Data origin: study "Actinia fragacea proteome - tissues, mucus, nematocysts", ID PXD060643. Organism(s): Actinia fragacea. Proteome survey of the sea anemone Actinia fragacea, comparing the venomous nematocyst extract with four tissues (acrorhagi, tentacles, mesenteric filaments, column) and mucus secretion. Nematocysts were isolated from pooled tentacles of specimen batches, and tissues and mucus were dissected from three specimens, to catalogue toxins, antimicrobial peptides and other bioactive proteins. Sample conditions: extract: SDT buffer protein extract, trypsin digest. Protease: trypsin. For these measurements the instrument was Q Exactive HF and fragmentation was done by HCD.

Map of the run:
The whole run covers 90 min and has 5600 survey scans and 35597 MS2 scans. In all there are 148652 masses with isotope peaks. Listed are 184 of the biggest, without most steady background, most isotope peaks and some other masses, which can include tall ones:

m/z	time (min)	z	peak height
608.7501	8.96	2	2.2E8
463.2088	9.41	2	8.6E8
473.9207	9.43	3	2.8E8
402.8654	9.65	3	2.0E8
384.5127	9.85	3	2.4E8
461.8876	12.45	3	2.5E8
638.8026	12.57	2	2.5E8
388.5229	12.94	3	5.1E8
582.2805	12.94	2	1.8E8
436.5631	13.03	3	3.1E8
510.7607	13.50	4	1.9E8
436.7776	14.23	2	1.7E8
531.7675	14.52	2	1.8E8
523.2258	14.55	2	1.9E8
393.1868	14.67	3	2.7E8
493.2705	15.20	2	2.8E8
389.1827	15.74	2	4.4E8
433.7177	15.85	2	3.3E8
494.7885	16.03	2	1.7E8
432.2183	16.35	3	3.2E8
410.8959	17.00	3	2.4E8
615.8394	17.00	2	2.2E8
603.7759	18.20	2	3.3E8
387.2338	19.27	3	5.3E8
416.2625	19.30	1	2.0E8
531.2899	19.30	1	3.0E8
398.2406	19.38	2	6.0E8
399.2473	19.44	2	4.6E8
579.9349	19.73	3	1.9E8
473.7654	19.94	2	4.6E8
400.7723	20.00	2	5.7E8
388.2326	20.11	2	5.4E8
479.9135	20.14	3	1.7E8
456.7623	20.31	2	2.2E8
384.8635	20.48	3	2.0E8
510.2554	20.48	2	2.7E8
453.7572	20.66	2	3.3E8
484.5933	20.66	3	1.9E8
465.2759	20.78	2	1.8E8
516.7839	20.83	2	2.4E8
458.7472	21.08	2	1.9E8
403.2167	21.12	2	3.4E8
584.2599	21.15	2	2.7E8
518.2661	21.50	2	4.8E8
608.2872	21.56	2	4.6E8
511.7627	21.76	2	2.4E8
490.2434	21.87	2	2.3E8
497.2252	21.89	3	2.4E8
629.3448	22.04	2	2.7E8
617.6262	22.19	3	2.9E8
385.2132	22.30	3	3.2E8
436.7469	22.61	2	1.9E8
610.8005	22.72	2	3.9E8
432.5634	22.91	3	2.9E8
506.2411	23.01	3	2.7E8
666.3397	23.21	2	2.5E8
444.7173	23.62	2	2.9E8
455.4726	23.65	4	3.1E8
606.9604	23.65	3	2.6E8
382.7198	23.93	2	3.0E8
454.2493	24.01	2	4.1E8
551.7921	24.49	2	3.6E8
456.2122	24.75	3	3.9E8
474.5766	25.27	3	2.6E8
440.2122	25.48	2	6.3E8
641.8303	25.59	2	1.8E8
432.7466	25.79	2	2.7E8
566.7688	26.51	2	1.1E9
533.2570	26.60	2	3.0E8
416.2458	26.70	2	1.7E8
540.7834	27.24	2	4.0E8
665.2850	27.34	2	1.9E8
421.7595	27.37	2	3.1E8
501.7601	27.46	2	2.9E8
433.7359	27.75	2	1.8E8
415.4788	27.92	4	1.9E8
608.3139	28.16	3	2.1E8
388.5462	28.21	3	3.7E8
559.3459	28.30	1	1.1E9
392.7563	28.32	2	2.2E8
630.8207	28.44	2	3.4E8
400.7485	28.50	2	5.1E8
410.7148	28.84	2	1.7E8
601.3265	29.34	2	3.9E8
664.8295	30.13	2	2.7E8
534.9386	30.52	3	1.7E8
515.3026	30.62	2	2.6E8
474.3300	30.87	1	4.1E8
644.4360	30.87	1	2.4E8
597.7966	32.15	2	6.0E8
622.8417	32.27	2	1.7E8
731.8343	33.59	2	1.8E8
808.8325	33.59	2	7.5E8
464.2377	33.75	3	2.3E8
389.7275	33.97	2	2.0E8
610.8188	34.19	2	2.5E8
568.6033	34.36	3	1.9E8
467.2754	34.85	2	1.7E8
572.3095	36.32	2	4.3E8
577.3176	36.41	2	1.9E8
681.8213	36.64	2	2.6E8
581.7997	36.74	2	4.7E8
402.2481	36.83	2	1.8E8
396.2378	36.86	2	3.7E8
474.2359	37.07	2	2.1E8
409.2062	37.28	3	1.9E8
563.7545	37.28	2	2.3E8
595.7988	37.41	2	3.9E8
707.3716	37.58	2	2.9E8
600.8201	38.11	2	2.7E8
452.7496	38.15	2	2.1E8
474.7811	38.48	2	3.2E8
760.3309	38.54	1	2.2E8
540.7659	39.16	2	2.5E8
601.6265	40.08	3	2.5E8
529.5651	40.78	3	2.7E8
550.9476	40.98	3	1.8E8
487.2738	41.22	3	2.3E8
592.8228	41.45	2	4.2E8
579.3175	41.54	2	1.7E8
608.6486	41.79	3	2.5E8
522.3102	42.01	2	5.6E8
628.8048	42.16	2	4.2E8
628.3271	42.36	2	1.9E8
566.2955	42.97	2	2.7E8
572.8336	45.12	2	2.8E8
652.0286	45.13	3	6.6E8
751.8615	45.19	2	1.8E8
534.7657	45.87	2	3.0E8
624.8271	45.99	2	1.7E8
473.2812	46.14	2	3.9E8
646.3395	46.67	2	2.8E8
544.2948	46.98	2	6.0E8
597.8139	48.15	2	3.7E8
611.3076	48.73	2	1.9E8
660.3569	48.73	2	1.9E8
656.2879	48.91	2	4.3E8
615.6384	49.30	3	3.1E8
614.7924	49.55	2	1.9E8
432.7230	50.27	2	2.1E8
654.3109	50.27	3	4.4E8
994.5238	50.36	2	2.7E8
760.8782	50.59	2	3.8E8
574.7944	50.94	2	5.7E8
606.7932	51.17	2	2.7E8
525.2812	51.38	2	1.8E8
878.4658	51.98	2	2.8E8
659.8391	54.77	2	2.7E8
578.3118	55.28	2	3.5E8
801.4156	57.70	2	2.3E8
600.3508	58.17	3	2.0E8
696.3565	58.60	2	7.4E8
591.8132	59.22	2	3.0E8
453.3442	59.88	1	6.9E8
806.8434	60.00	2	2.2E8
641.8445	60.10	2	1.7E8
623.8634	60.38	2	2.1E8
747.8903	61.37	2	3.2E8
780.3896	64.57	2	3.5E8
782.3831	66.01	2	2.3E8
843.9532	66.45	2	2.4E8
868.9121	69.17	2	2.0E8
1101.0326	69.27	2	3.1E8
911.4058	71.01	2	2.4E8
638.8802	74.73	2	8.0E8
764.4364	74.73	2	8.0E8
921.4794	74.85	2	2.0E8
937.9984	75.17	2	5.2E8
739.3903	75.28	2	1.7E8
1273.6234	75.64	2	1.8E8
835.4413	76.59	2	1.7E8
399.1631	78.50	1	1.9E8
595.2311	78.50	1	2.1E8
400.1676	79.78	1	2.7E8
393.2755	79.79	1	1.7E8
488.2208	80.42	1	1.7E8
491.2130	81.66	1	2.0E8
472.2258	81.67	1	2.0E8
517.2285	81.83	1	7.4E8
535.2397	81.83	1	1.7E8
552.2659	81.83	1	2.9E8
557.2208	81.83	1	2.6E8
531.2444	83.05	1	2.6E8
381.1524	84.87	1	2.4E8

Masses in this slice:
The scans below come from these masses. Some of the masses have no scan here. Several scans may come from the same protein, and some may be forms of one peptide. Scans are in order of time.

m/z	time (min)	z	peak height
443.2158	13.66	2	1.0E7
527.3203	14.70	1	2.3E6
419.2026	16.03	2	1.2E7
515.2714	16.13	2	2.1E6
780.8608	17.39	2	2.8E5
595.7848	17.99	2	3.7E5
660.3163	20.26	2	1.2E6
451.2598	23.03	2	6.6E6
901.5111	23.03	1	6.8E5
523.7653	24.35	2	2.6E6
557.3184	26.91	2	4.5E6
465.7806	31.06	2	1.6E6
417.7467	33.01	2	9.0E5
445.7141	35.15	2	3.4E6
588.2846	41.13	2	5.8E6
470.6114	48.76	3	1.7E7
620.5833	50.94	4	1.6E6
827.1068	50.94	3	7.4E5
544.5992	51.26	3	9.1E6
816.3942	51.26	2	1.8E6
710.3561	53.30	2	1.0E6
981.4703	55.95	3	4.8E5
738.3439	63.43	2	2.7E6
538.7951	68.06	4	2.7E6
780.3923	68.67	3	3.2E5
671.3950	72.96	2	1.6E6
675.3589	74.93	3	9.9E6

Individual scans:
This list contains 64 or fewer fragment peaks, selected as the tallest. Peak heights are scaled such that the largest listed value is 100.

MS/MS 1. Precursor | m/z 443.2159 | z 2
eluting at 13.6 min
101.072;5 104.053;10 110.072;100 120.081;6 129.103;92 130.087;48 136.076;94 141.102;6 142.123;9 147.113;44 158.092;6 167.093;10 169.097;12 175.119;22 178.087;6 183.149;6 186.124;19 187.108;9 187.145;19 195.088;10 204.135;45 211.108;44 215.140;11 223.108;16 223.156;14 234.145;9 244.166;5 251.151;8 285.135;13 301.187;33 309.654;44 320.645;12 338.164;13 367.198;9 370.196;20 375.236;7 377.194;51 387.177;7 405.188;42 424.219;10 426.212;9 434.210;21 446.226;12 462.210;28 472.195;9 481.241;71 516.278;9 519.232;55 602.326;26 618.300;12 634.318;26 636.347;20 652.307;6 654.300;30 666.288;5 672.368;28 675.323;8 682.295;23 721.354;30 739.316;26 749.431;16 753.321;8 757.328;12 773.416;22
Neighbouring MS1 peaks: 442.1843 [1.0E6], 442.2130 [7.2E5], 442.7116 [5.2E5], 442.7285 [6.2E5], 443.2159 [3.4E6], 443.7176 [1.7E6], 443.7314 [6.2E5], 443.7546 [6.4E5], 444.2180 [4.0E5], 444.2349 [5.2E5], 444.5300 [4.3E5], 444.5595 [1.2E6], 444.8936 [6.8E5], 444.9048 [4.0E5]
Peak labels: 110.07 imm(H); 129.10 y1-H2O; 130.09 y1-NH3; 136.08 imm(Y); 147.11 y1; 167.09 int GH-CO; 186.12 y2-H2O; 187.11 y2-NH3; 195.09 int GH; 204.14 y2; 211.11 b2; 309.65 y6++; 338.16 y7++; 367.20 y3; 377.19 a4; 387.18 b4-H2O; 405.19 b4; 424.22 y4; 434.21 p-H2O++; 462.21 b5; 481.24 y5; 519.23 b6; 618.30 y6; 654.30 a7; 675.32 y7; 682.30 b7; 739.32 b8
Likeliest peptide: LN(-17.03)GHGGYGK
ID confidence: medium
From: Synaptic vesicle membrane protein VAT-1 homolog (LOC116295166, A0A6P8I1L8, Actinia tenebrosa), if the peptide is right

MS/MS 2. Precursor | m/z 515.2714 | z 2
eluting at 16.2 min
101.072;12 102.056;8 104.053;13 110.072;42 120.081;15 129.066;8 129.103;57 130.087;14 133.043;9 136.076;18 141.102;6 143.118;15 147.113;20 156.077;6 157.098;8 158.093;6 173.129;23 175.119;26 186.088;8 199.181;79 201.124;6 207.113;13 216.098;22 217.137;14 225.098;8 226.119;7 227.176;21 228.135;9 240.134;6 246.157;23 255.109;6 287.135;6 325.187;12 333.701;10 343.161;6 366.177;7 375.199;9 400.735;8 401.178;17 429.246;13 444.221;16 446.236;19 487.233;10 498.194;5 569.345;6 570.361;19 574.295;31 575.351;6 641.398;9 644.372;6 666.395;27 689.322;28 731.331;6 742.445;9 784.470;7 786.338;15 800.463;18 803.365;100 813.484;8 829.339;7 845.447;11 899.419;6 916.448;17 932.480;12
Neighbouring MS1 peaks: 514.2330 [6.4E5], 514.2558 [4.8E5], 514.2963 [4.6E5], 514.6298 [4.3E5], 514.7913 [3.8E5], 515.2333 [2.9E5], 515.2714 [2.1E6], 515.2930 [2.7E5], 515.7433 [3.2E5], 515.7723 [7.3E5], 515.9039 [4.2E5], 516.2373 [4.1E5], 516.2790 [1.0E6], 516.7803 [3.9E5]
Peak labels: 101.07 imm(Q); 102.06 imm(E); 158.09 y1-NH3; 175.12 y1; 199.18 a2; 227.18 b2; 246.16 y2; 343.16 int LND; 375.20 y3; 446.24 y4; 574.30 y5; 689.32 y6; 786.34 y7-NH3; 803.37 y7; 899.42 y8-NH3; 916.45 y8
Likeliest peptide: LLNDQAEAR
ID confidence: high
From: Ribosomal protein L19 (LOC116290129, A0A6P8HJW1, Actinia tenebrosa)

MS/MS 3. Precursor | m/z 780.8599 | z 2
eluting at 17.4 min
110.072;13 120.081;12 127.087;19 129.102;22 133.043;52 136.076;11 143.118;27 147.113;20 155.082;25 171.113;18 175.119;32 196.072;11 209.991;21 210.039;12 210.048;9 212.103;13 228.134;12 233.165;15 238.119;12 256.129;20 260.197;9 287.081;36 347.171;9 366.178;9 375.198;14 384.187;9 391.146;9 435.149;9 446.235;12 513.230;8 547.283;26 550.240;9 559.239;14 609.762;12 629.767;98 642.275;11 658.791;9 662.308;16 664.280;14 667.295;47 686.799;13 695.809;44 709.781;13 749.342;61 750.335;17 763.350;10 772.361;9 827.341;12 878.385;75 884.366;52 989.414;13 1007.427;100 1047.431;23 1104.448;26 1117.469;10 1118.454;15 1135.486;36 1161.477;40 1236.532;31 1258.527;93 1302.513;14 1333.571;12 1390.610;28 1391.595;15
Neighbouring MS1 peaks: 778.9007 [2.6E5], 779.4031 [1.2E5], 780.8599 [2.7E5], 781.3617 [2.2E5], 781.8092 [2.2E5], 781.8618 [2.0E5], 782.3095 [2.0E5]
Peak labels: 127.09 int GP-CO; 143.12 a2; 155.08 int GP; 171.11 b2; 175.12 y1; 228.13 b3; 238.12 int GPT-H2O; 256.13 int GPT; 375.20 y3; 384.19 int GPTQ; 446.24 y4; 547.28 y5; 559.24 y10-H2O++; 609.76 y11-H2O++; 662.31 y6; 667.30 y12++; 686.80 y13-H2O++; 695.81 y13++; 749.34 y7; 878.39 y8; 989.41 y9-H2O; 1007.43 y9; 1117.47 y10-H2O; 1118.45 y10-NH3; 1135.49 y10; 1236.53 y11; 1390.61 y13
Likeliest peptide: AVGPTQEESDTAAER
ID confidence: high
From: Protein Red-like (LOC116291882, A0A6P8HQP1, Actinia tenebrosa)

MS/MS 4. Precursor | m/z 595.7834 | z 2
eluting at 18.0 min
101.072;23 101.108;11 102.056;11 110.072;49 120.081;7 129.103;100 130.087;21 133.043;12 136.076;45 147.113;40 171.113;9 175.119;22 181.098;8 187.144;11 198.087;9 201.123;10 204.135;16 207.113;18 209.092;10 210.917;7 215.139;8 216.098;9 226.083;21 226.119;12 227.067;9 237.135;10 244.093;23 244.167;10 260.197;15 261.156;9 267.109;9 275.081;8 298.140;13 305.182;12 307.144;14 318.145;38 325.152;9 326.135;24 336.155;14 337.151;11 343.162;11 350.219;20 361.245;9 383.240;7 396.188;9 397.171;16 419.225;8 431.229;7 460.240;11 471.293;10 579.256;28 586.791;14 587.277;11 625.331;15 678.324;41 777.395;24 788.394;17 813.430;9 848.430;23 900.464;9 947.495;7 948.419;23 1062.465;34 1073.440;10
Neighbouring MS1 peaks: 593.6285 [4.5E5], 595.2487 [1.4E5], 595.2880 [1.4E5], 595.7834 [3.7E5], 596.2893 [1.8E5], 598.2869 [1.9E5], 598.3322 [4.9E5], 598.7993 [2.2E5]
Peak labels: -
Likeliest peptide: no peptide assigned

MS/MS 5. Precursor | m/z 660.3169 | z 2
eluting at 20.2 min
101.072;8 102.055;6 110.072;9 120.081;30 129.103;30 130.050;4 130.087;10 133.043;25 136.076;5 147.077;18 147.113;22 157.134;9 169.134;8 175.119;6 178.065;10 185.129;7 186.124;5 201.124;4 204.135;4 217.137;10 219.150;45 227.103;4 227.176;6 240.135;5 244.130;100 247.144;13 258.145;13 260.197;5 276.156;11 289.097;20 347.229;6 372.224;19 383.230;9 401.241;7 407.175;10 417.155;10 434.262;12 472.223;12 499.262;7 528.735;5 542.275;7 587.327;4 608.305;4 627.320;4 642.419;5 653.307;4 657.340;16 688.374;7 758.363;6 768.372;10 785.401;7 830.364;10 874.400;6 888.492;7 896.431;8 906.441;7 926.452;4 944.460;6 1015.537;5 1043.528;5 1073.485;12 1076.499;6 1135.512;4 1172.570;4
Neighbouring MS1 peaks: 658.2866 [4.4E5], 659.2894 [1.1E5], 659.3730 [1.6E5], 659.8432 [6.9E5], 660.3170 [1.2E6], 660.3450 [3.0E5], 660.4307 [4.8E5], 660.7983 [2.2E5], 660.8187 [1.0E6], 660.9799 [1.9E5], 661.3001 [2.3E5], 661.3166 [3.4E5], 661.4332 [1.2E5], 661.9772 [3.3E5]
Peak labels: 101.07 imm(Q); 120.08 imm(F); 130.05 y1-NH3; 133.04 imm(C(cam)); 147.08 y1; 186.12 int GK; 219.15 a2; 227.10 y2-NH3; 244.13 y2; 247.14 b2; 289.10 int C(+57.02)Q; 407.18 b3; 417.16 int C(+57.02)QQ; 472.22 y4; 528.74 y9-NH3++; 657.34 y6; 768.37 y7-NH3; 785.40 y7; 896.43 y8-NH3; 1073.49 y9; 1076.50 b9
Likeliest peptide: FVC(+57.02)QQGKPMPQ
ID confidence: high
From: Uncharacterized protein LOC116298581 (LOC116298581, A0A6P8I6J4, Actinia tenebrosa)
Probably mixed in: RLNDQMVSVEK (2+, m/z 659.84): 147.11 y1; 276.16 y2; 499.26 b4; 627.32 b5; 758.36 b6; 944.46 b8; 1043.53 b9; 1172.57 b10

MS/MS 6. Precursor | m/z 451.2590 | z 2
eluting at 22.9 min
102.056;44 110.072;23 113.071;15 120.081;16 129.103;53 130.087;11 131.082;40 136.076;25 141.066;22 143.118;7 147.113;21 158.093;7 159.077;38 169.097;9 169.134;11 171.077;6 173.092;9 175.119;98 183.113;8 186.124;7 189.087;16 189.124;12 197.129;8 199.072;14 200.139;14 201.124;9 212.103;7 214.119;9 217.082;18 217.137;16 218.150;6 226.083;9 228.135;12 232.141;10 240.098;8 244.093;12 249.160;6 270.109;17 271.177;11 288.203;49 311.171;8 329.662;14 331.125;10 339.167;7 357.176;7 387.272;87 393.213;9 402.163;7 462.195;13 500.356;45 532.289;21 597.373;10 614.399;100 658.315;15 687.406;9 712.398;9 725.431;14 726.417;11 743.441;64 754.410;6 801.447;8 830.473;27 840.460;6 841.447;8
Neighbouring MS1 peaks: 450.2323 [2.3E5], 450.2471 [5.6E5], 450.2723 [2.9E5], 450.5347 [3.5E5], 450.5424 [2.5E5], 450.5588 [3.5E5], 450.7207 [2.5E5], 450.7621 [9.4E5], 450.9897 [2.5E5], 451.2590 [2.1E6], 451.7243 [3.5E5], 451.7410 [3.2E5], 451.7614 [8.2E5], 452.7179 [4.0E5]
Peak labels: 131.08 a2; 141.07 b2-H2O; 158.09 y1-NH3; 159.08 b2; 175.12 y1; 244.09 int QD; 270.11 b3-NH3; 271.18 y2-NH3; 288.20 y2; 357.18 int QDL; 387.27 y3; 402.16 b4; 500.36 y4; 597.37 y5-H2O; 725.43 y6-H2O; 726.42 y6-NH3; 743.44 y6
Likeliest peptide: TGQDLVIR
ID confidence: fairly high
From: Cilia- and flagella-associated protein 54-like (LOC116304861, A0A6P8IWU7, Actinia tenebrosa)

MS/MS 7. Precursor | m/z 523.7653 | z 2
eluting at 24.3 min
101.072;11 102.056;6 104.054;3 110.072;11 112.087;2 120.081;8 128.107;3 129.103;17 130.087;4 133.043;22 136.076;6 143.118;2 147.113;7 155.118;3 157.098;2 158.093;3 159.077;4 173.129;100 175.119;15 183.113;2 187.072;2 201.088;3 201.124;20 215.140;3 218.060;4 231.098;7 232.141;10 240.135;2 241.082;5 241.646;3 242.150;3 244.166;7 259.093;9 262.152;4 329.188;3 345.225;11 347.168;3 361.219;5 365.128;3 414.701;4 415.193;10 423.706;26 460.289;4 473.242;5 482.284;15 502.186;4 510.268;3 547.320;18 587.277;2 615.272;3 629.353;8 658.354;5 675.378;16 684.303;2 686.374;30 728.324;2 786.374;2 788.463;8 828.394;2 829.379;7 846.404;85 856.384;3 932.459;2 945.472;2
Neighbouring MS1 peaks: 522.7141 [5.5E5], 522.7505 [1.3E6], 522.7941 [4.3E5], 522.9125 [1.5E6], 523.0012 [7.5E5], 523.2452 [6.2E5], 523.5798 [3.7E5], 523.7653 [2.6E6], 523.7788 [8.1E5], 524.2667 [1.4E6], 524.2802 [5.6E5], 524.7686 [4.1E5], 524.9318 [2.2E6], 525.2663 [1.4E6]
Peak labels: 110.07 imm(H); 112.09 imm(R-NH3); 120.08 imm(F); 133.04 imm(C(cam)); 158.09 y1-NH3; 173.13 a2; 175.12 y1; 183.11 b2-H2O; 201.12 b2; 218.06 int C(+57.02)G; 232.14 y2; 241.65 y4++; 345.23 y3; 365.13 int C(+57.02)GF; 415.19 y7-NH3++; 423.71 y7++; 473.24 y8++; 482.28 y4; 502.19 int C(+57.02)GFH; 629.35 y5; 686.37 y6; 829.38 y7-NH3; 846.40 y7; 945.47 y8
Likeliest peptide: TVC(+57.02)GFHLGR
ID confidence: high
From: Synaptic vesicle membrane protein VAT-1 homolog (LOC116295166, A0A6P8I1L8, Actinia tenebrosa)

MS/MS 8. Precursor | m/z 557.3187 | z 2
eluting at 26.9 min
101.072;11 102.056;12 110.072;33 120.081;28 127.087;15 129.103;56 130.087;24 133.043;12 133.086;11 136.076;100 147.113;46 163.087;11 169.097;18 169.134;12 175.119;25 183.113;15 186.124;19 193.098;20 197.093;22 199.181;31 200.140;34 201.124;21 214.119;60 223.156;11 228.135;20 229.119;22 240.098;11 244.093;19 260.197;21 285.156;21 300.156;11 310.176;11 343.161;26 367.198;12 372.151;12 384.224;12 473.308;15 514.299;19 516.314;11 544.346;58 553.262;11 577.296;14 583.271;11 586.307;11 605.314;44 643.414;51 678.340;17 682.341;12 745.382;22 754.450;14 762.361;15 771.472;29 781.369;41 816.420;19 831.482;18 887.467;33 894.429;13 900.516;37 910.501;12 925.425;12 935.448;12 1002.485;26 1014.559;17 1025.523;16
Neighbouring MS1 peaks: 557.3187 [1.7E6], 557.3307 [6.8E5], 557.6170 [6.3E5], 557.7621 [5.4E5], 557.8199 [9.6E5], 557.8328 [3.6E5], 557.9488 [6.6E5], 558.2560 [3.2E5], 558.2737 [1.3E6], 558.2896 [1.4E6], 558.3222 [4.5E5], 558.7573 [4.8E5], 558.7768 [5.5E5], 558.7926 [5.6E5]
Peak labels: 101.07 imm(Q); 102.06 imm(E); 129.10 y1-H2O; 130.09 y1-NH3; 147.11 y1; 186.12 a2; 197.09 b2-NH3; 214.12 b2; 260.20 y2; 285.16 int VAN; 343.16 b3; 372.15 int NEQ; 384.22 int VANV; 473.31 y4; 544.35 y5; 553.26 b5-NH3; 643.41 y6; 754.45 y7-NH3; 771.47 y7; 900.52 y8; 1014.56 y9
Likeliest peptide: VNEQVANVIK
ID confidence: high
From: ES1 protein homolog, mitochondrial-like (LOC116292009, A0A6P8HR42, Actinia tenebrosa)

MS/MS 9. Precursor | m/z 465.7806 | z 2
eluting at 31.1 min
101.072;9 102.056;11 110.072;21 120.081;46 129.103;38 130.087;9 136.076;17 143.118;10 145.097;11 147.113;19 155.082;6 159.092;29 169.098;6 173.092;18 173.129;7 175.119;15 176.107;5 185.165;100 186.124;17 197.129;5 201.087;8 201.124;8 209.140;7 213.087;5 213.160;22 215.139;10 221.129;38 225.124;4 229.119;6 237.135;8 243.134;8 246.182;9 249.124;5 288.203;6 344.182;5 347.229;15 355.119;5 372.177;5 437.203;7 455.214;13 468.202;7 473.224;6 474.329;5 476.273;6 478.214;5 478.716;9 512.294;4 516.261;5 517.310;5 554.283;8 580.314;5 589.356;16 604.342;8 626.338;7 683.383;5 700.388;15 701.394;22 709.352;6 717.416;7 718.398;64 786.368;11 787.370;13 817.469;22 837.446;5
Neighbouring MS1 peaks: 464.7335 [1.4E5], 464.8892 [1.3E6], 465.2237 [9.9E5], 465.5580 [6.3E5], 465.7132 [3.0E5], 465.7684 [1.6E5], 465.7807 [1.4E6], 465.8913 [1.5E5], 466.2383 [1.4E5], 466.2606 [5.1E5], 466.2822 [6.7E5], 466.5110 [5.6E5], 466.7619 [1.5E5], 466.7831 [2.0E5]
Peak labels: 102.06 imm(E); 129.10 y1-H2O; 130.09 y1-NH3; 147.11 y1; 185.17 a2; 213.16 b2; 246.18 y2; 344.18 int LET; 347.23 y3; 372.18 int ELE; 473.22 int ELET; 476.27 y4; 589.36 y5; 700.39 y6-H2O; 718.40 y6; 817.47 y7
Likeliest peptide: LVELETVK
ID confidence: high
From: NADH dehydrogenase [ubiquinone] 1 beta subcomplex subunit 10 (LOC116289525, A0A6P8H9V8, Actinia tenebrosa)

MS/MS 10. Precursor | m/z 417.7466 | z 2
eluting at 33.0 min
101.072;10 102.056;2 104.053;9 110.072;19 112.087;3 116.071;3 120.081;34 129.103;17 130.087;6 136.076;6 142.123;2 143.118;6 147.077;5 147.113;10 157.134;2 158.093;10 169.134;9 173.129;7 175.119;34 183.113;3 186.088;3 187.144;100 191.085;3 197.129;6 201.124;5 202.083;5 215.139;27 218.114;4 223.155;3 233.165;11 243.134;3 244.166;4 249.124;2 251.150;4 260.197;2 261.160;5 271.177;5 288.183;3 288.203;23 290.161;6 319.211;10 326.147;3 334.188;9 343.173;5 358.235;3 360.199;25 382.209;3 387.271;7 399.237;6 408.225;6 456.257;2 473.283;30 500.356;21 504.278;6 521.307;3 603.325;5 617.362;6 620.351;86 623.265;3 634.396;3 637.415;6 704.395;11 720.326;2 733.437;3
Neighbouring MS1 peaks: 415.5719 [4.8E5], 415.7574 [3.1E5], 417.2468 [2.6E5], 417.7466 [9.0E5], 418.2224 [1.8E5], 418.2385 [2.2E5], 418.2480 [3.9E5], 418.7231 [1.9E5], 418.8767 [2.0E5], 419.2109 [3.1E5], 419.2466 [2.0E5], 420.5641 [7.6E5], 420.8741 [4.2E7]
Peak labels: 101.07 imm(Q); 112.09 imm(R-NH3); 120.08 imm(F); 158.09 y1-NH3; 175.12 y1; 186.09 int GQ; 187.14 a2; 197.13 b2-H2O; 215.14 b2; 233.17 int LF-CO; 261.16 int LF; 343.17 y3-NH3; 360.20 y3; 456.26 y4-NH3; 473.28 y4; 603.33 y5-NH3; 620.35 y5; 733.44 y6
Likeliest peptide: TLFLGQR
ID confidence: high
From: Core histone macro-H2A.1-like (LOC116294174, A0A6P8HPR2, Actinia tenebrosa)

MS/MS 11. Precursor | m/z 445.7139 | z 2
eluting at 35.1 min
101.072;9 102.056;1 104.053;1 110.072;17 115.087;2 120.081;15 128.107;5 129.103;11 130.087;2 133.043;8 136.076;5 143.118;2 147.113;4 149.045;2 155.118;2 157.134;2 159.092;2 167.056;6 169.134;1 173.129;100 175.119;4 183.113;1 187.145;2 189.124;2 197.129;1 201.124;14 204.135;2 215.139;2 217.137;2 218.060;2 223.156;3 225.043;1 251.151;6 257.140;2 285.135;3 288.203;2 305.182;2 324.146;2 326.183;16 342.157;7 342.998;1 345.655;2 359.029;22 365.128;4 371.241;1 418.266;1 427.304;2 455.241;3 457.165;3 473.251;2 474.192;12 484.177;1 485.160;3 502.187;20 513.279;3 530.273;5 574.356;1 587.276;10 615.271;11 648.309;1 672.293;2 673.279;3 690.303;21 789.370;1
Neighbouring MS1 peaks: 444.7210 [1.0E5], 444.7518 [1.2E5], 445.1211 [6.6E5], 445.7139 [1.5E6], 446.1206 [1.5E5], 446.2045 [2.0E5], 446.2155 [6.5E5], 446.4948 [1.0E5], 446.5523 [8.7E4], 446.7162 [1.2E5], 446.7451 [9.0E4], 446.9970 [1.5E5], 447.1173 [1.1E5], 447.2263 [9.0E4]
Against scan 7, the neutral mass is about 156.10 Da lighter. Shared peaks include that scan's b2. Moved by the same mass: that scan's y3 to 189.12 (y2 here), y4 to 326.18 (y3 here), y5 to 473.25 (y4 here), y6 to 530.27 (y5 here), y7 to 690.30 (y6 here).
Peak labels: 110.07 imm(H); 120.08 imm(F); 133.04 imm(C(cam)); 173.13 a2; 183.11 b2-H2O; 189.12 y2; 201.12 b2; 218.06 int C(+57.02)G; 223.16 int HL-CO; 251.15 int HL; 257.14 int FH-CO; 285.14 int FH; 326.18 y3; 342.16 int GFH; 345.66 y6++; 365.13 int C(+57.02)GF; 455.24 y4-H2O; 473.25 y4; 502.19 int C(+57.02)GFH; 530.27 y5; 690.30 y6; 789.37 y7
Likeliest peptide: TVC(+57.02)GFHLG
ID confidence: high
From: Synaptic vesicle membrane protein VAT-1 homolog (LOC116295166, A0A6P8I1L8, Actinia tenebrosa)

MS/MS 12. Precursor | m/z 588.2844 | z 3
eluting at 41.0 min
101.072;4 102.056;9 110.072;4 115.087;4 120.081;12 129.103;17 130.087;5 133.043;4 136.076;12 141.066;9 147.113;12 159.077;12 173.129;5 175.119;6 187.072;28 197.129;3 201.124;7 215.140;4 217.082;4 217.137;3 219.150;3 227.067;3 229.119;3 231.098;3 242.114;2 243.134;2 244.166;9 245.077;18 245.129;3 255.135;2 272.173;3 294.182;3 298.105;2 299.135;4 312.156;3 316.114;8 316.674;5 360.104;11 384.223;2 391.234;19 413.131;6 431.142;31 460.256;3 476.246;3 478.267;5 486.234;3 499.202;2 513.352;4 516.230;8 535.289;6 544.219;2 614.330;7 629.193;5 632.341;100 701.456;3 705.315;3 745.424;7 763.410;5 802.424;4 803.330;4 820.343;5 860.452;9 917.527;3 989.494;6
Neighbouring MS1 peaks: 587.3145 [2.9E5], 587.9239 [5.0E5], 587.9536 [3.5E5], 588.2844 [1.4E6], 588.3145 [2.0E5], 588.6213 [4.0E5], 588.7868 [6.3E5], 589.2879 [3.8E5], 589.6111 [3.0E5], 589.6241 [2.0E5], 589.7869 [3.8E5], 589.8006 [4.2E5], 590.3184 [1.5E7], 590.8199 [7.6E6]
Peak labels: 102.06 imm(E); 129.10 a2; 133.04 imm(C(cam)); 175.12 y1; 384.22 b4; 476.25 y4; 705.32 y6; 820.34 y7
Likeliest peptide: VGNLC(+57.02)VVTVDNDTAER isolated at M+1
ID confidence: low
Alternatives: VGN(+0.98)LC(+57.02)VVTVDNDTAER, very low
The extra dalton could be deamidation or an isotope peak.
From: Aspartate aminotransferase (LOC116291719, A0A6P8HQA5, Actinia tenebrosa), if the peptide is right

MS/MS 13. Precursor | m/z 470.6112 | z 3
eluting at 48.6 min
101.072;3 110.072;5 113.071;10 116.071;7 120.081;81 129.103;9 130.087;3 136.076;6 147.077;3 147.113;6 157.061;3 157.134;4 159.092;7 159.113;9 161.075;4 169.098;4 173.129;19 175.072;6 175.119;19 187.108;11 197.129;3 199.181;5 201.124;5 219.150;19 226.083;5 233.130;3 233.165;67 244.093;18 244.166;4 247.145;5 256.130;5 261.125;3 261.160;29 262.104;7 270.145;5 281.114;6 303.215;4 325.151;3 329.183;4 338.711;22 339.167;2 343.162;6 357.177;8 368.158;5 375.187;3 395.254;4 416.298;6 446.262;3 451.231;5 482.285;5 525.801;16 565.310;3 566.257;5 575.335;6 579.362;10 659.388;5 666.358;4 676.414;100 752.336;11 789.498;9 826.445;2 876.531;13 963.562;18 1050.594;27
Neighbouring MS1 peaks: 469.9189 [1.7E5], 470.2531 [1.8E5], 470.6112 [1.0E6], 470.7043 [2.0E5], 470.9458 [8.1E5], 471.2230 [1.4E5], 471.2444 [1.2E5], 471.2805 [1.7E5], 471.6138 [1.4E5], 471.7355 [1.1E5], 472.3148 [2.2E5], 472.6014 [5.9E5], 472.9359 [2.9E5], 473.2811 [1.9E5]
Peak labels: 129.10 y1-H2O; 130.09 y1-NH3; 136.08 imm(Y); 147.11 y1; 173.13 a2; 201.12 b2; 244.17 y2; 338.71 y5++; 395.25 y6++; 659.39 y5-NH3; 676.41 y5; 789.50 y6
Likeliest peptide: ISTRYIRIYPK
ID confidence: very low
From: Uncharacterized protein LOC116295409 (LOC116295409, A0A6P8HRQ7, Actinia tenebrosa), if the peptide is right

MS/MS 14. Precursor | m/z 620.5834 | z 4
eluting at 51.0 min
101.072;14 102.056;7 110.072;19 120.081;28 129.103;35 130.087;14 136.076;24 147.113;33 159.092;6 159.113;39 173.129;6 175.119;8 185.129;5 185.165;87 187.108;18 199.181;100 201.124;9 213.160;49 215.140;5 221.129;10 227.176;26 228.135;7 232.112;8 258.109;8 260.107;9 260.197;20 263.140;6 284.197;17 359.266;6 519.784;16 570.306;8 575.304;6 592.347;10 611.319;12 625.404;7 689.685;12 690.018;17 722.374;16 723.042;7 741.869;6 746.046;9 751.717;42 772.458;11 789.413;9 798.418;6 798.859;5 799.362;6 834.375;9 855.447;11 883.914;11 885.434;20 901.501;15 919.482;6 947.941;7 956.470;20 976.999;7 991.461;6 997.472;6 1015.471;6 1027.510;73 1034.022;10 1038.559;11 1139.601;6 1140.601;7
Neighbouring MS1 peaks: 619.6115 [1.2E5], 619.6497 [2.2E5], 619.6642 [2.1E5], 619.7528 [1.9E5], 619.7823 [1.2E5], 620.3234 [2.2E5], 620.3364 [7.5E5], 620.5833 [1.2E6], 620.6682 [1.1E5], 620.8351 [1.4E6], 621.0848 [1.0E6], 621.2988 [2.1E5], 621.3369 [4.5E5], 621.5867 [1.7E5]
Peak labels: 101.07 imm(Q); 102.06 imm(E); 110.07 imm(H); 129.10 y1-H2O; 130.09 y1-NH3; 147.11 y1; 199.18 a2; 227.18 b2; 260.20 y2; 359.27 y3; 519.78 y9++; 570.31 y10++; 689.69 y18+++; 690.02 y18+++ isotope; 741.87 y13++; 751.72 y20+++; 772.46 y7; 789.41 y21+++; 798.42 y14++; 855.45 y15++; 901.50 y8; 919.48 y16++; 977.00 y17++; 1034.02 y18++; 1038.56 y9; 1139.60 y10; 1140.60 y10 isotope
Likeliest peptide: IISVNDKNLEDVTHEDAVQVLK
ID confidence: high
From: Disks large homolog 1-like isoform X1 (LOC116289964, A0A6P8HAY6, Actinia tenebrosa)

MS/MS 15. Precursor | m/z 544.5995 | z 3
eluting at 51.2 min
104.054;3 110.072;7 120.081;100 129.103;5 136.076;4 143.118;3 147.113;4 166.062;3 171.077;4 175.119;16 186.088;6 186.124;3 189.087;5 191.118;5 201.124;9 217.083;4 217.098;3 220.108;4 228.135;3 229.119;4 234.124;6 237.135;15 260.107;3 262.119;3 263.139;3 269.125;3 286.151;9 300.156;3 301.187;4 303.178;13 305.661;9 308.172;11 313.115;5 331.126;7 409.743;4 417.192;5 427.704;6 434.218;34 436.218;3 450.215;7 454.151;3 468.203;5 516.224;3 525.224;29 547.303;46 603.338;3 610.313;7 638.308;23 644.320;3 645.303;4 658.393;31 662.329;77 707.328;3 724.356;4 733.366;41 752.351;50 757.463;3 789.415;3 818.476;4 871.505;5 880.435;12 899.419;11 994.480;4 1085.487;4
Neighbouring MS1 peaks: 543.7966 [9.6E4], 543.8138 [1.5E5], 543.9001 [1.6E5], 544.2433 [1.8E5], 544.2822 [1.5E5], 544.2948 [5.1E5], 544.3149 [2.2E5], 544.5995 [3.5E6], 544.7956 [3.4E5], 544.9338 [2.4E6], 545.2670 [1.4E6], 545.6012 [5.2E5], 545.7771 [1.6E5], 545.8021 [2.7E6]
Peak labels: 104.05 imm(M); 110.07 imm(H); 120.08 imm(F); 175.12 y1; 201.12 int DL-CO; 228.14 int LN; 229.12 int DL; 234.12 int NF-CO; 237.14 b2; 260.11 int MQ; 262.12 int NF; 286.15 y2-NH3; 300.16 int ADL; 303.18 y2; 308.17 b3; 417.19 y3-NH3; 434.22 y3; 450.22 b8++; 468.20 b4; 525.22 b5; 547.30 y4; 610.31 a6; 638.31 b6; 644.32 y5-H2O; 645.30 y5-NH3; 662.33 y5; 724.36 a7; 733.37 y6; 752.35 b7; 880.44 y7; 899.42 b8; 994.48 y8; 1085.49 b10
Likeliest peptide: VHAC(+57.02)GLNFADLMQR
ID confidence: high
From: Synaptic vesicle membrane protein VAT-1 homolog (LOC116295166, A0A6P8I1L8, Actinia tenebrosa)

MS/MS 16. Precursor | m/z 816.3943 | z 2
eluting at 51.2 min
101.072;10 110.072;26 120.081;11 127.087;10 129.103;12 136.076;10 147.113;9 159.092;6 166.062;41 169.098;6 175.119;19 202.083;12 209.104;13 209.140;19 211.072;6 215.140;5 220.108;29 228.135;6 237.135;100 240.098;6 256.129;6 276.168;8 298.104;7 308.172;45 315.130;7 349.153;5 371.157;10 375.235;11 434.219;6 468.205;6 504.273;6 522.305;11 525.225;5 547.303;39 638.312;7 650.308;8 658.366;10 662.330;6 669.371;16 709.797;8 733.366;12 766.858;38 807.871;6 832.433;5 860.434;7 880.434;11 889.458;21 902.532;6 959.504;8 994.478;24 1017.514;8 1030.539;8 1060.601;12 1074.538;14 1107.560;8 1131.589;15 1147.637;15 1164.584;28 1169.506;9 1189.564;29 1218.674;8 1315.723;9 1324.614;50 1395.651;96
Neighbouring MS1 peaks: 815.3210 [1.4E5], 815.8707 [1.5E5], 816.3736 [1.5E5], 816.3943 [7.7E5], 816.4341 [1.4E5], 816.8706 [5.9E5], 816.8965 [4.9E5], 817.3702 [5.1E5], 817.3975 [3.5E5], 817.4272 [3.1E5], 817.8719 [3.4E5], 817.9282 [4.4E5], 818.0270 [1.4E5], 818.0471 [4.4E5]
The same neutral mass as scan 15, in a different charge state and at about the same time. Shared peaks include scan 15's b6, y1, y3, y4, y5, y6, y7 and y8.
Peak labels: 101.07 imm(Q); 110.07 imm(H); 120.08 imm(F); 175.12 y1; 209.10 int HA; 209.14 a2; 228.14 int LN; 237.14 b2; 308.17 b3; 434.22 y3; 468.21 b4; 525.23 b5; 547.30 y4; 638.31 b6; 662.33 y5; 733.37 y6; 766.86 y13++; 880.43 y7; 994.48 y8; 1107.56 y9; 1164.58 y10; 1324.61 y11; 1395.65 y12
Likeliest peptide: VHAC(+57.02)GLNFADLMQR
ID confidence: high
From: Synaptic vesicle membrane protein VAT-1 homolog (LOC116295166, A0A6P8I1L8, Actinia tenebrosa)

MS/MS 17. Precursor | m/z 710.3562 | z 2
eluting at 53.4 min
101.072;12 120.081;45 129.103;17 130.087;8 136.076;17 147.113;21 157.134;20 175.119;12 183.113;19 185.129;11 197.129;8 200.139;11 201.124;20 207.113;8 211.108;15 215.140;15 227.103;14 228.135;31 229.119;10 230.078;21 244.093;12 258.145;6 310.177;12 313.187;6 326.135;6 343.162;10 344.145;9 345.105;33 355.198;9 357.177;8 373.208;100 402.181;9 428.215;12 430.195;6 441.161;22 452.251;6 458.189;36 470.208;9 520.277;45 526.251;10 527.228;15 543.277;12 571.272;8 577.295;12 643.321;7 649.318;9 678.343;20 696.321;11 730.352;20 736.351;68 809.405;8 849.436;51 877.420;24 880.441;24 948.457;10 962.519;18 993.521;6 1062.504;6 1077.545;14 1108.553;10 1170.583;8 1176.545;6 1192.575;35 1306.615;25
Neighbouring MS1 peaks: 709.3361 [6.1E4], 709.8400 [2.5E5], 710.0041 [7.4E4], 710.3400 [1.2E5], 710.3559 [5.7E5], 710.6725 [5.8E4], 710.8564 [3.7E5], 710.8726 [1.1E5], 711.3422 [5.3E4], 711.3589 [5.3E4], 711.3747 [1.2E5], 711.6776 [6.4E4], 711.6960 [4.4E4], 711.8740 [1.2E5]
Peak labels: 120.08 imm(F); 129.10 y1-H2O; 130.09 y1-NH3; 147.11 y1; 183.11 int IS-H2O; 200.14 a2; 201.12 int IS; 211.11 b2-NH3; 227.10 int PE; 228.14 b2; 229.12 int DL; 230.08 int ND; 258.15 y2-H2O; 326.14 b3-NH3; 343.16 b3; 344.15 int DDL; 345.11 int NDD; 355.20 y3-H2O; 373.21 y3; 430.20 a4; 441.16 b4-NH3; 458.19 b4; 520.28 y4; 543.28 a5; 571.27 b5; 649.32 y5; 736.35 y6; 849.44 y7; 962.52 y8; 1077.55 y9; 1192.58 y10; 1306.62 y11
Likeliest peptide: INDDLISEFPEK
ID confidence: high
From: Disks large homolog 1-like isoform X1 (LOC116289964, A0A6P8HAY6, Actinia tenebrosa)
Probably mixed in: ELNNAFSTFGYR (2+, m/z 709.84): 175.12 y1; 357.18 b3; 643.32 y5; 730.35 y6; 877.42 y7; 948.46 y8; 1062.50 y9; 1176.55 y10

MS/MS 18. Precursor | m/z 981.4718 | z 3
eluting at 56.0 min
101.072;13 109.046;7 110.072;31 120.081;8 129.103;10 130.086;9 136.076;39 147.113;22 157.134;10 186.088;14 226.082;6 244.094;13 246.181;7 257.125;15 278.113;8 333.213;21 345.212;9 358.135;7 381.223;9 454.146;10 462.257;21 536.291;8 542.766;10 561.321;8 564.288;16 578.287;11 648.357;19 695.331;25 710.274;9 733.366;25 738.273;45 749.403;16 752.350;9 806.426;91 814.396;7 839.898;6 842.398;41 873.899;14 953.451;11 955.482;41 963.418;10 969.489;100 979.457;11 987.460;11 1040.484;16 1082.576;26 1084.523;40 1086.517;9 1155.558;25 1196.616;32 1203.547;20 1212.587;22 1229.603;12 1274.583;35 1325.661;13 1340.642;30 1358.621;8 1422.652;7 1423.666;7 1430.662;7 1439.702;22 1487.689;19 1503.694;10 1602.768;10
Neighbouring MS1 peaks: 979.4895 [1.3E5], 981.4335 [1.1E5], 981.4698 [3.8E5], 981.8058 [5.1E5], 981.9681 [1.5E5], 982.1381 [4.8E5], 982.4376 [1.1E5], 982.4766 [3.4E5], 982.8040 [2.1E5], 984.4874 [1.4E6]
Peak labels: 101.07 imm(Q); 110.07 imm(H); 120.08 imm(F); 129.10 y1-H2O; 130.09 y1-NH3; 136.08 imm(Y); 147.11 y1; 157.13 a2; 186.09 int GQ; 226.08 int NE-H2O; 244.09 int NE; 246.18 y2; 257.13 int AGQ; 278.11 int YN; 333.21 y3; 358.14 int NEN; 462.26 y4; 536.29 a5; 542.77 b9++; 561.32 y5; 564.29 b5; 578.29 b10++; 648.36 y6; 695.33 b6; 749.40 y7; 752.35 b13++; 806.43 y8; 842.40 b7; 873.90 b15++; 955.48 b8; 969.49 y9; 987.46 b17++; 1082.58 y10; 1084.52 b9; 1155.56 b10; 1196.62 y11; 1212.59 b11; 1325.66 y12; 1340.64 b12; 1439.70 y13; 1503.69 b13; 1602.77 y14
Likeliest peptide: AIQNHMFIEAGQYNENLYGTSVESVK
ID confidence: high
From: Disks large homolog 1-like isoform X1 (LOC116289964, A0A6P8HAY6, Actinia tenebrosa)

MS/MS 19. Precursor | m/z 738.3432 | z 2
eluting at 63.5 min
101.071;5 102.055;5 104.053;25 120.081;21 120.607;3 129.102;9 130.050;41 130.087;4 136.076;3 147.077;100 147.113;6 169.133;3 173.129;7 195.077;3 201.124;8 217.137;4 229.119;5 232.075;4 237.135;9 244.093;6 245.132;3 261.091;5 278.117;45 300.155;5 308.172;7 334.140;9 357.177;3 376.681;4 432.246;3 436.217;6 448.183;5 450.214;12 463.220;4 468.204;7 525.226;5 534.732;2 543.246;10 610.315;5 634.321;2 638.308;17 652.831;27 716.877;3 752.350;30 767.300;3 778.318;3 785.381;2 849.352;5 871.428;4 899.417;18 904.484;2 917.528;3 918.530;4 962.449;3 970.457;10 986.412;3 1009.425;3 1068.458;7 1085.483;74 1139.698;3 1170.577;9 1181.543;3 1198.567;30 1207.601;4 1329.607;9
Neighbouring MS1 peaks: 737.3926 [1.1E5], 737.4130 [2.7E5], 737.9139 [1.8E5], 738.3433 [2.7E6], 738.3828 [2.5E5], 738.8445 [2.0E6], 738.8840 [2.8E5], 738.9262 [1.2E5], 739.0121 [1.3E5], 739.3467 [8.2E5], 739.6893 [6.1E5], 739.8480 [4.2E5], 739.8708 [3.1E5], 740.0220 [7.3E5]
Against scan 16, this peptide measures about 156.10 Da lighter. Recurring here: scan 16's b2, b3, b4, b5 and b6. Shifted by that mass: that scan's y3 to 278.12 (y2 here).
Peak labels: 101.07 imm(Q); 104.05 imm(M); 120.08 imm(F); 130.05 y1-NH3; 147.08 y1; 201.12 int DL-CO; 217.14 int LM-CO; 229.12 int DL; 232.08 int AC(+57.02); 237.14 b2; 245.13 int LM; 261.09 y2-NH3; 278.12 y2; 300.16 int ADL; 308.17 b3; 334.14 int FAD; 376.68 b7++; 448.18 int NFAD; 450.21 b8++; 468.20 b4; 525.23 b5; 534.73 b10-NH3++; 543.25 b10++; 610.32 a6; 638.31 b6; 752.35 b7; 871.43 a8; 899.42 b8; 970.46 b9; 1068.46 b10-NH3; 1085.48 b10; 1170.58 a11; 1181.54 b11-NH3; 1198.57 b11; 1329.61 b12
Likeliest peptide: VHAC(+57.02)GLNFADLMQ
ID confidence: high
From: Synaptic vesicle membrane protein VAT-1 homolog (LOC116295166, A0A6P8I1L8, Actinia tenebrosa)

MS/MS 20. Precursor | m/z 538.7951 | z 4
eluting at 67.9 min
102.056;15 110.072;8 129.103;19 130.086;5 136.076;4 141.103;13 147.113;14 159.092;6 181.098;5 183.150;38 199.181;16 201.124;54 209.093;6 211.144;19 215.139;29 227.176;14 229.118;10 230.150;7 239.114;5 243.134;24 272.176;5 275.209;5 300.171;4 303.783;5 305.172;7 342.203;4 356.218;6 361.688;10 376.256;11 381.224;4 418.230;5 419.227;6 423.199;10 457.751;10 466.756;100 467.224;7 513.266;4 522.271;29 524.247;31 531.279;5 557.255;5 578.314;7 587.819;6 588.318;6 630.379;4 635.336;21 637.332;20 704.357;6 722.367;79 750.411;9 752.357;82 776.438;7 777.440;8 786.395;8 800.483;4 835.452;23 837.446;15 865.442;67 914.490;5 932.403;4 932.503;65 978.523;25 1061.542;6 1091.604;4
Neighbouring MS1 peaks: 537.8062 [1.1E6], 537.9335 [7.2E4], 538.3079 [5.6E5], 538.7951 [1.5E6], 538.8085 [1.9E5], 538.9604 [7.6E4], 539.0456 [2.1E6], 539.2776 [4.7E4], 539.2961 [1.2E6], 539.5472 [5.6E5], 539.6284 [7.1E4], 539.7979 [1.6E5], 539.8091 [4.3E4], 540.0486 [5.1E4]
Peak labels: -
Likeliest peptide: no reliable match

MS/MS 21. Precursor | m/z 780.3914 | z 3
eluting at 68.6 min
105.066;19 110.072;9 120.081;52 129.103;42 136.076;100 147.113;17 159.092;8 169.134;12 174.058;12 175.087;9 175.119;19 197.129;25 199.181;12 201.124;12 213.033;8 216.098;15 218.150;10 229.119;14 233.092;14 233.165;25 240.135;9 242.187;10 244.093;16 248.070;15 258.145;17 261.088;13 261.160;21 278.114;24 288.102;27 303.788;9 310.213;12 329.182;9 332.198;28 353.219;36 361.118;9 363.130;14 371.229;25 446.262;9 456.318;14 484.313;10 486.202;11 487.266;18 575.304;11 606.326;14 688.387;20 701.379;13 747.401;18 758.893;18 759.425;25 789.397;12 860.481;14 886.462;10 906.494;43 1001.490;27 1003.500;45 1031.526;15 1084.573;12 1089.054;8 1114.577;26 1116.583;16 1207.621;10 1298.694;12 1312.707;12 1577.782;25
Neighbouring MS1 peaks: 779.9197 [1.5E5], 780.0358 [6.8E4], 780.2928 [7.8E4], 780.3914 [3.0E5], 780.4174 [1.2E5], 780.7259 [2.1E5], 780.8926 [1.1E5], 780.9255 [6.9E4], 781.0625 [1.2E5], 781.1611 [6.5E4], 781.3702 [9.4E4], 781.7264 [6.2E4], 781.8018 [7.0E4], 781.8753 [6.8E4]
Peak labels: 120.08 imm(F); 129.10 y1-H2O; 136.08 imm(Y); 147.11 y1; 201.12 y2-NH3; 218.15 y2; 244.09 int DGA; 261.09 b2-NH3; 278.11 b2; 332.20 int FAL; 446.26 y4; 486.20 int PC(+57.02)ID; 575.30 y5; 688.39 y6; 759.43 y7; 789.40 y14++; 906.49 y8; 1031.53 y19++; 1207.62 y11; 1577.78 y14
Likeliest peptide: YNDGALKPC(+57.02)IDSVFALEEVAK
ID confidence: high
From: Synaptic vesicle membrane protein VAT-1 homolog (LOC116295166, A0A6P8I1L8, Actinia tenebrosa)

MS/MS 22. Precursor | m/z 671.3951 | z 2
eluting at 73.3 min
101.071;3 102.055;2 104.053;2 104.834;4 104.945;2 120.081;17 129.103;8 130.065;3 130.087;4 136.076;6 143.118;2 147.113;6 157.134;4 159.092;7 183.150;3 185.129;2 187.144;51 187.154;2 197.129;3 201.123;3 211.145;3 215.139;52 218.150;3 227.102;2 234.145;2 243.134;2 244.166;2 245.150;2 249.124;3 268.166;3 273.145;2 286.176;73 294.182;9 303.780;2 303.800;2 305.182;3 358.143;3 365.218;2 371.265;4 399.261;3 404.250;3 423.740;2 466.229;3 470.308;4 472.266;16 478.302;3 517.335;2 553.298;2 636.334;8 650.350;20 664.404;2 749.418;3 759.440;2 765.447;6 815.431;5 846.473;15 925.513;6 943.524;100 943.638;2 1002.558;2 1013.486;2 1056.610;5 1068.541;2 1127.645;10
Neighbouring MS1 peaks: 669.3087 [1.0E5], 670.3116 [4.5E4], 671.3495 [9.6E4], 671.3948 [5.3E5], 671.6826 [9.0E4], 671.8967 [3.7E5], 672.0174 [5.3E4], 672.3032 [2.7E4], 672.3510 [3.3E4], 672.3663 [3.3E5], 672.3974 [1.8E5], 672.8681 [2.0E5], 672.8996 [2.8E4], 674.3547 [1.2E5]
Peak labels: 120.08 imm(F); 129.10 y1-H2O; 130.09 y1-NH3; 147.11 y1; 157.13 int IA-CO; 183.15 int LP-CO; 185.13 int IA; 187.14 a2; 197.13 b2-H2O; 211.15 int LP; 215.14 b2; 268.17 b3-H2O; 286.18 b3; 294.18 y2; 365.22 int PPIG; 371.27 a4; 399.26 b4; 423.74 y8++; 466.23 y4; 472.27 y9++; 478.30 b5-H2O; 553.30 int PIGLGD; 636.33 y6; 749.42 y7; 846.47 y8; 925.51 y9-H2O; 943.52 y9; 1056.61 y10; 1127.65 y11
Likeliest peptide: TIALPPIGLGDFK
ID confidence: high
From: Core histone macro-H2A.1-like (LOC116294174, A0A6P8HPR2, Actinia tenebrosa)

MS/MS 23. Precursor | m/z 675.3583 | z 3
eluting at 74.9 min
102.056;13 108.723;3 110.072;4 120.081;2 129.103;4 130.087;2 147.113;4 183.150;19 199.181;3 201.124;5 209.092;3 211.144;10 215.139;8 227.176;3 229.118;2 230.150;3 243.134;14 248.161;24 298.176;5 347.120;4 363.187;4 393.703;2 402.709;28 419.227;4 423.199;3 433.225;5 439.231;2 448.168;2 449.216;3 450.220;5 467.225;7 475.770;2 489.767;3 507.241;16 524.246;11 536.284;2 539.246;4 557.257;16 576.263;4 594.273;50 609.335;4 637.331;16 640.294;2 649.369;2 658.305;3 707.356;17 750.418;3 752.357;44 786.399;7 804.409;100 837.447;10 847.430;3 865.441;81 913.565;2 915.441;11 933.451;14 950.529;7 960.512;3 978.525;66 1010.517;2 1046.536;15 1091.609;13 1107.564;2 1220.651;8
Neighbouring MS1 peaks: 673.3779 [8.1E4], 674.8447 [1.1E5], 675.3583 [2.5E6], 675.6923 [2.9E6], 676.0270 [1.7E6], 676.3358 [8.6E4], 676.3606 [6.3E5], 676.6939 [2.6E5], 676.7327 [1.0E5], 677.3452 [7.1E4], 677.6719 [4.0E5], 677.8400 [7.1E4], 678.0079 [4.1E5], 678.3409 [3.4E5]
Peak labels: -
Likeliest peptide: unassigned

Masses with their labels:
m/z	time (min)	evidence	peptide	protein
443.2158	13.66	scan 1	LN(-17.03)GHGGYGK (uncertain)	Synaptic vesicle membrane protein VAT-1 homolog (A0A6P8I1L8), if the peptide is right
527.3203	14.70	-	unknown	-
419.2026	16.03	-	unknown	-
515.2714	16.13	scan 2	LLNDQAEAR	Ribosomal protein L19 (A0A6P8HJW1)
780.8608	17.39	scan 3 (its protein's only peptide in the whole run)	AVGPTQEESDTAAER	Protein Red-like (A0A6P8HQP1) (rests on one peptide)
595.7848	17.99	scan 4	unknown	-
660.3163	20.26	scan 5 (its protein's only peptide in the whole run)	FVC(+57.02)QQGKPMPQ	Uncharacterized protein LOC116298581 (A0A6P8I6J4) (rests on one peptide)
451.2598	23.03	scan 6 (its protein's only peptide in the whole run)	TGQDLVIR	Cilia- and flagella-associated protein 54-like (A0A6P8IWU7) (rests on one peptide)
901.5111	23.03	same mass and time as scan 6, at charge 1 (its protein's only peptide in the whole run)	TGQDLVIR	Cilia- and flagella-associated protein 54-like (A0A6P8IWU7) (rests on one peptide)
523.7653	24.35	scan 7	TVC(+57.02)GFHLGR	Synaptic vesicle membrane protein VAT-1 homolog (A0A6P8I1L8)
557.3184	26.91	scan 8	VNEQVANVIK	ES1 protein homolog, mitochondrial-like (A0A6P8HR42)
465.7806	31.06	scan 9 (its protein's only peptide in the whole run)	LVELETVK	NADH dehydrogenase [ubiquinone] 1 beta subcomplex subunit 10 (A0A6P8H9V8) (rests on one peptide)
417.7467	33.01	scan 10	TLFLGQR	Core histone macro-H2A.1-like (A0A6P8HPR2)
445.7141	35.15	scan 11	TVC(+57.02)GFHLG	Synaptic vesicle membrane protein VAT-1 homolog (A0A6P8I1L8)
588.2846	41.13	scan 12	VGNLC(+57.02)VVTVDNDTAER isolated at M+1 (uncertain)	Aspartate aminotransferase (A0A6P8HQA5), if the peptide is right
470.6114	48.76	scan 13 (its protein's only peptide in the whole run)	ISTRYIRIYPK (only a guess)	Uncharacterized protein LOC116295409 (A0A6P8HRQ7), if the peptide is right (rests on one peptide)
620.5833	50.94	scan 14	IISVNDKNLEDVTHEDAVQVLK	Disks large homolog 1-like isoform X1 (A0A6P8HAY6)
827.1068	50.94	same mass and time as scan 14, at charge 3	IISVNDKNLEDVTHEDAVQVLK	Disks large homolog 1-like isoform X1 (A0A6P8HAY6)
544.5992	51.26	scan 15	VHAC(+57.02)GLNFADLMQR	Synaptic vesicle membrane protein VAT-1 homolog (A0A6P8I1L8)
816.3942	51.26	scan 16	VHAC(+57.02)GLNFADLMQR	Synaptic vesicle membrane protein VAT-1 homolog (A0A6P8I1L8)
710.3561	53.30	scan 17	INDDLISEFPEK	Disks large homolog 1-like isoform X1 (A0A6P8HAY6)
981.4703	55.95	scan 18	AIQNHMFIEAGQYNENLYGTSVESVK	Disks large homolog 1-like isoform X1 (A0A6P8HAY6)
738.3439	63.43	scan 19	VHAC(+57.02)GLNFADLMQ	Synaptic vesicle membrane protein VAT-1 homolog (A0A6P8I1L8)
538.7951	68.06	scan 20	unknown	-
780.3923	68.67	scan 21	YNDGALKPC(+57.02)IDSVFALEEVAK	Synaptic vesicle membrane protein VAT-1 homolog (A0A6P8I1L8)
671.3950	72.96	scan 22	TIALPPIGLGDFK	Core histone macro-H2A.1-like (A0A6P8HPR2)
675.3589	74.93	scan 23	unknown	-

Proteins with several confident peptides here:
- Scans 7, 11, 15, 16, 19 and 21: 5 peptides of Synaptic vesicle membrane protein VAT-1 homolog (LOC116295166, A0A6P8I1L8, Actinia tenebrosa). These scans cover residues 73-86, 310-318 and 337-357 of its 422 residues. Scan 1 may belong here too.
- Scans 10 and 22: 2 peptides of Core histone macro-H2A.1-like (LOC116294174, A0A6P8HPR2, Actinia tenebrosa). These scans cover residues 193-199 and 311-323 of its 374 residues.
- Scans 14, 17 and 18: 3 peptides of Disks large homolog 1-like isoform X1 (LOC116289964, A0A6P8HAY6, Actinia tenebrosa). These scans cover residues 313-334, 710-721 and 755-780 of its 894 residues.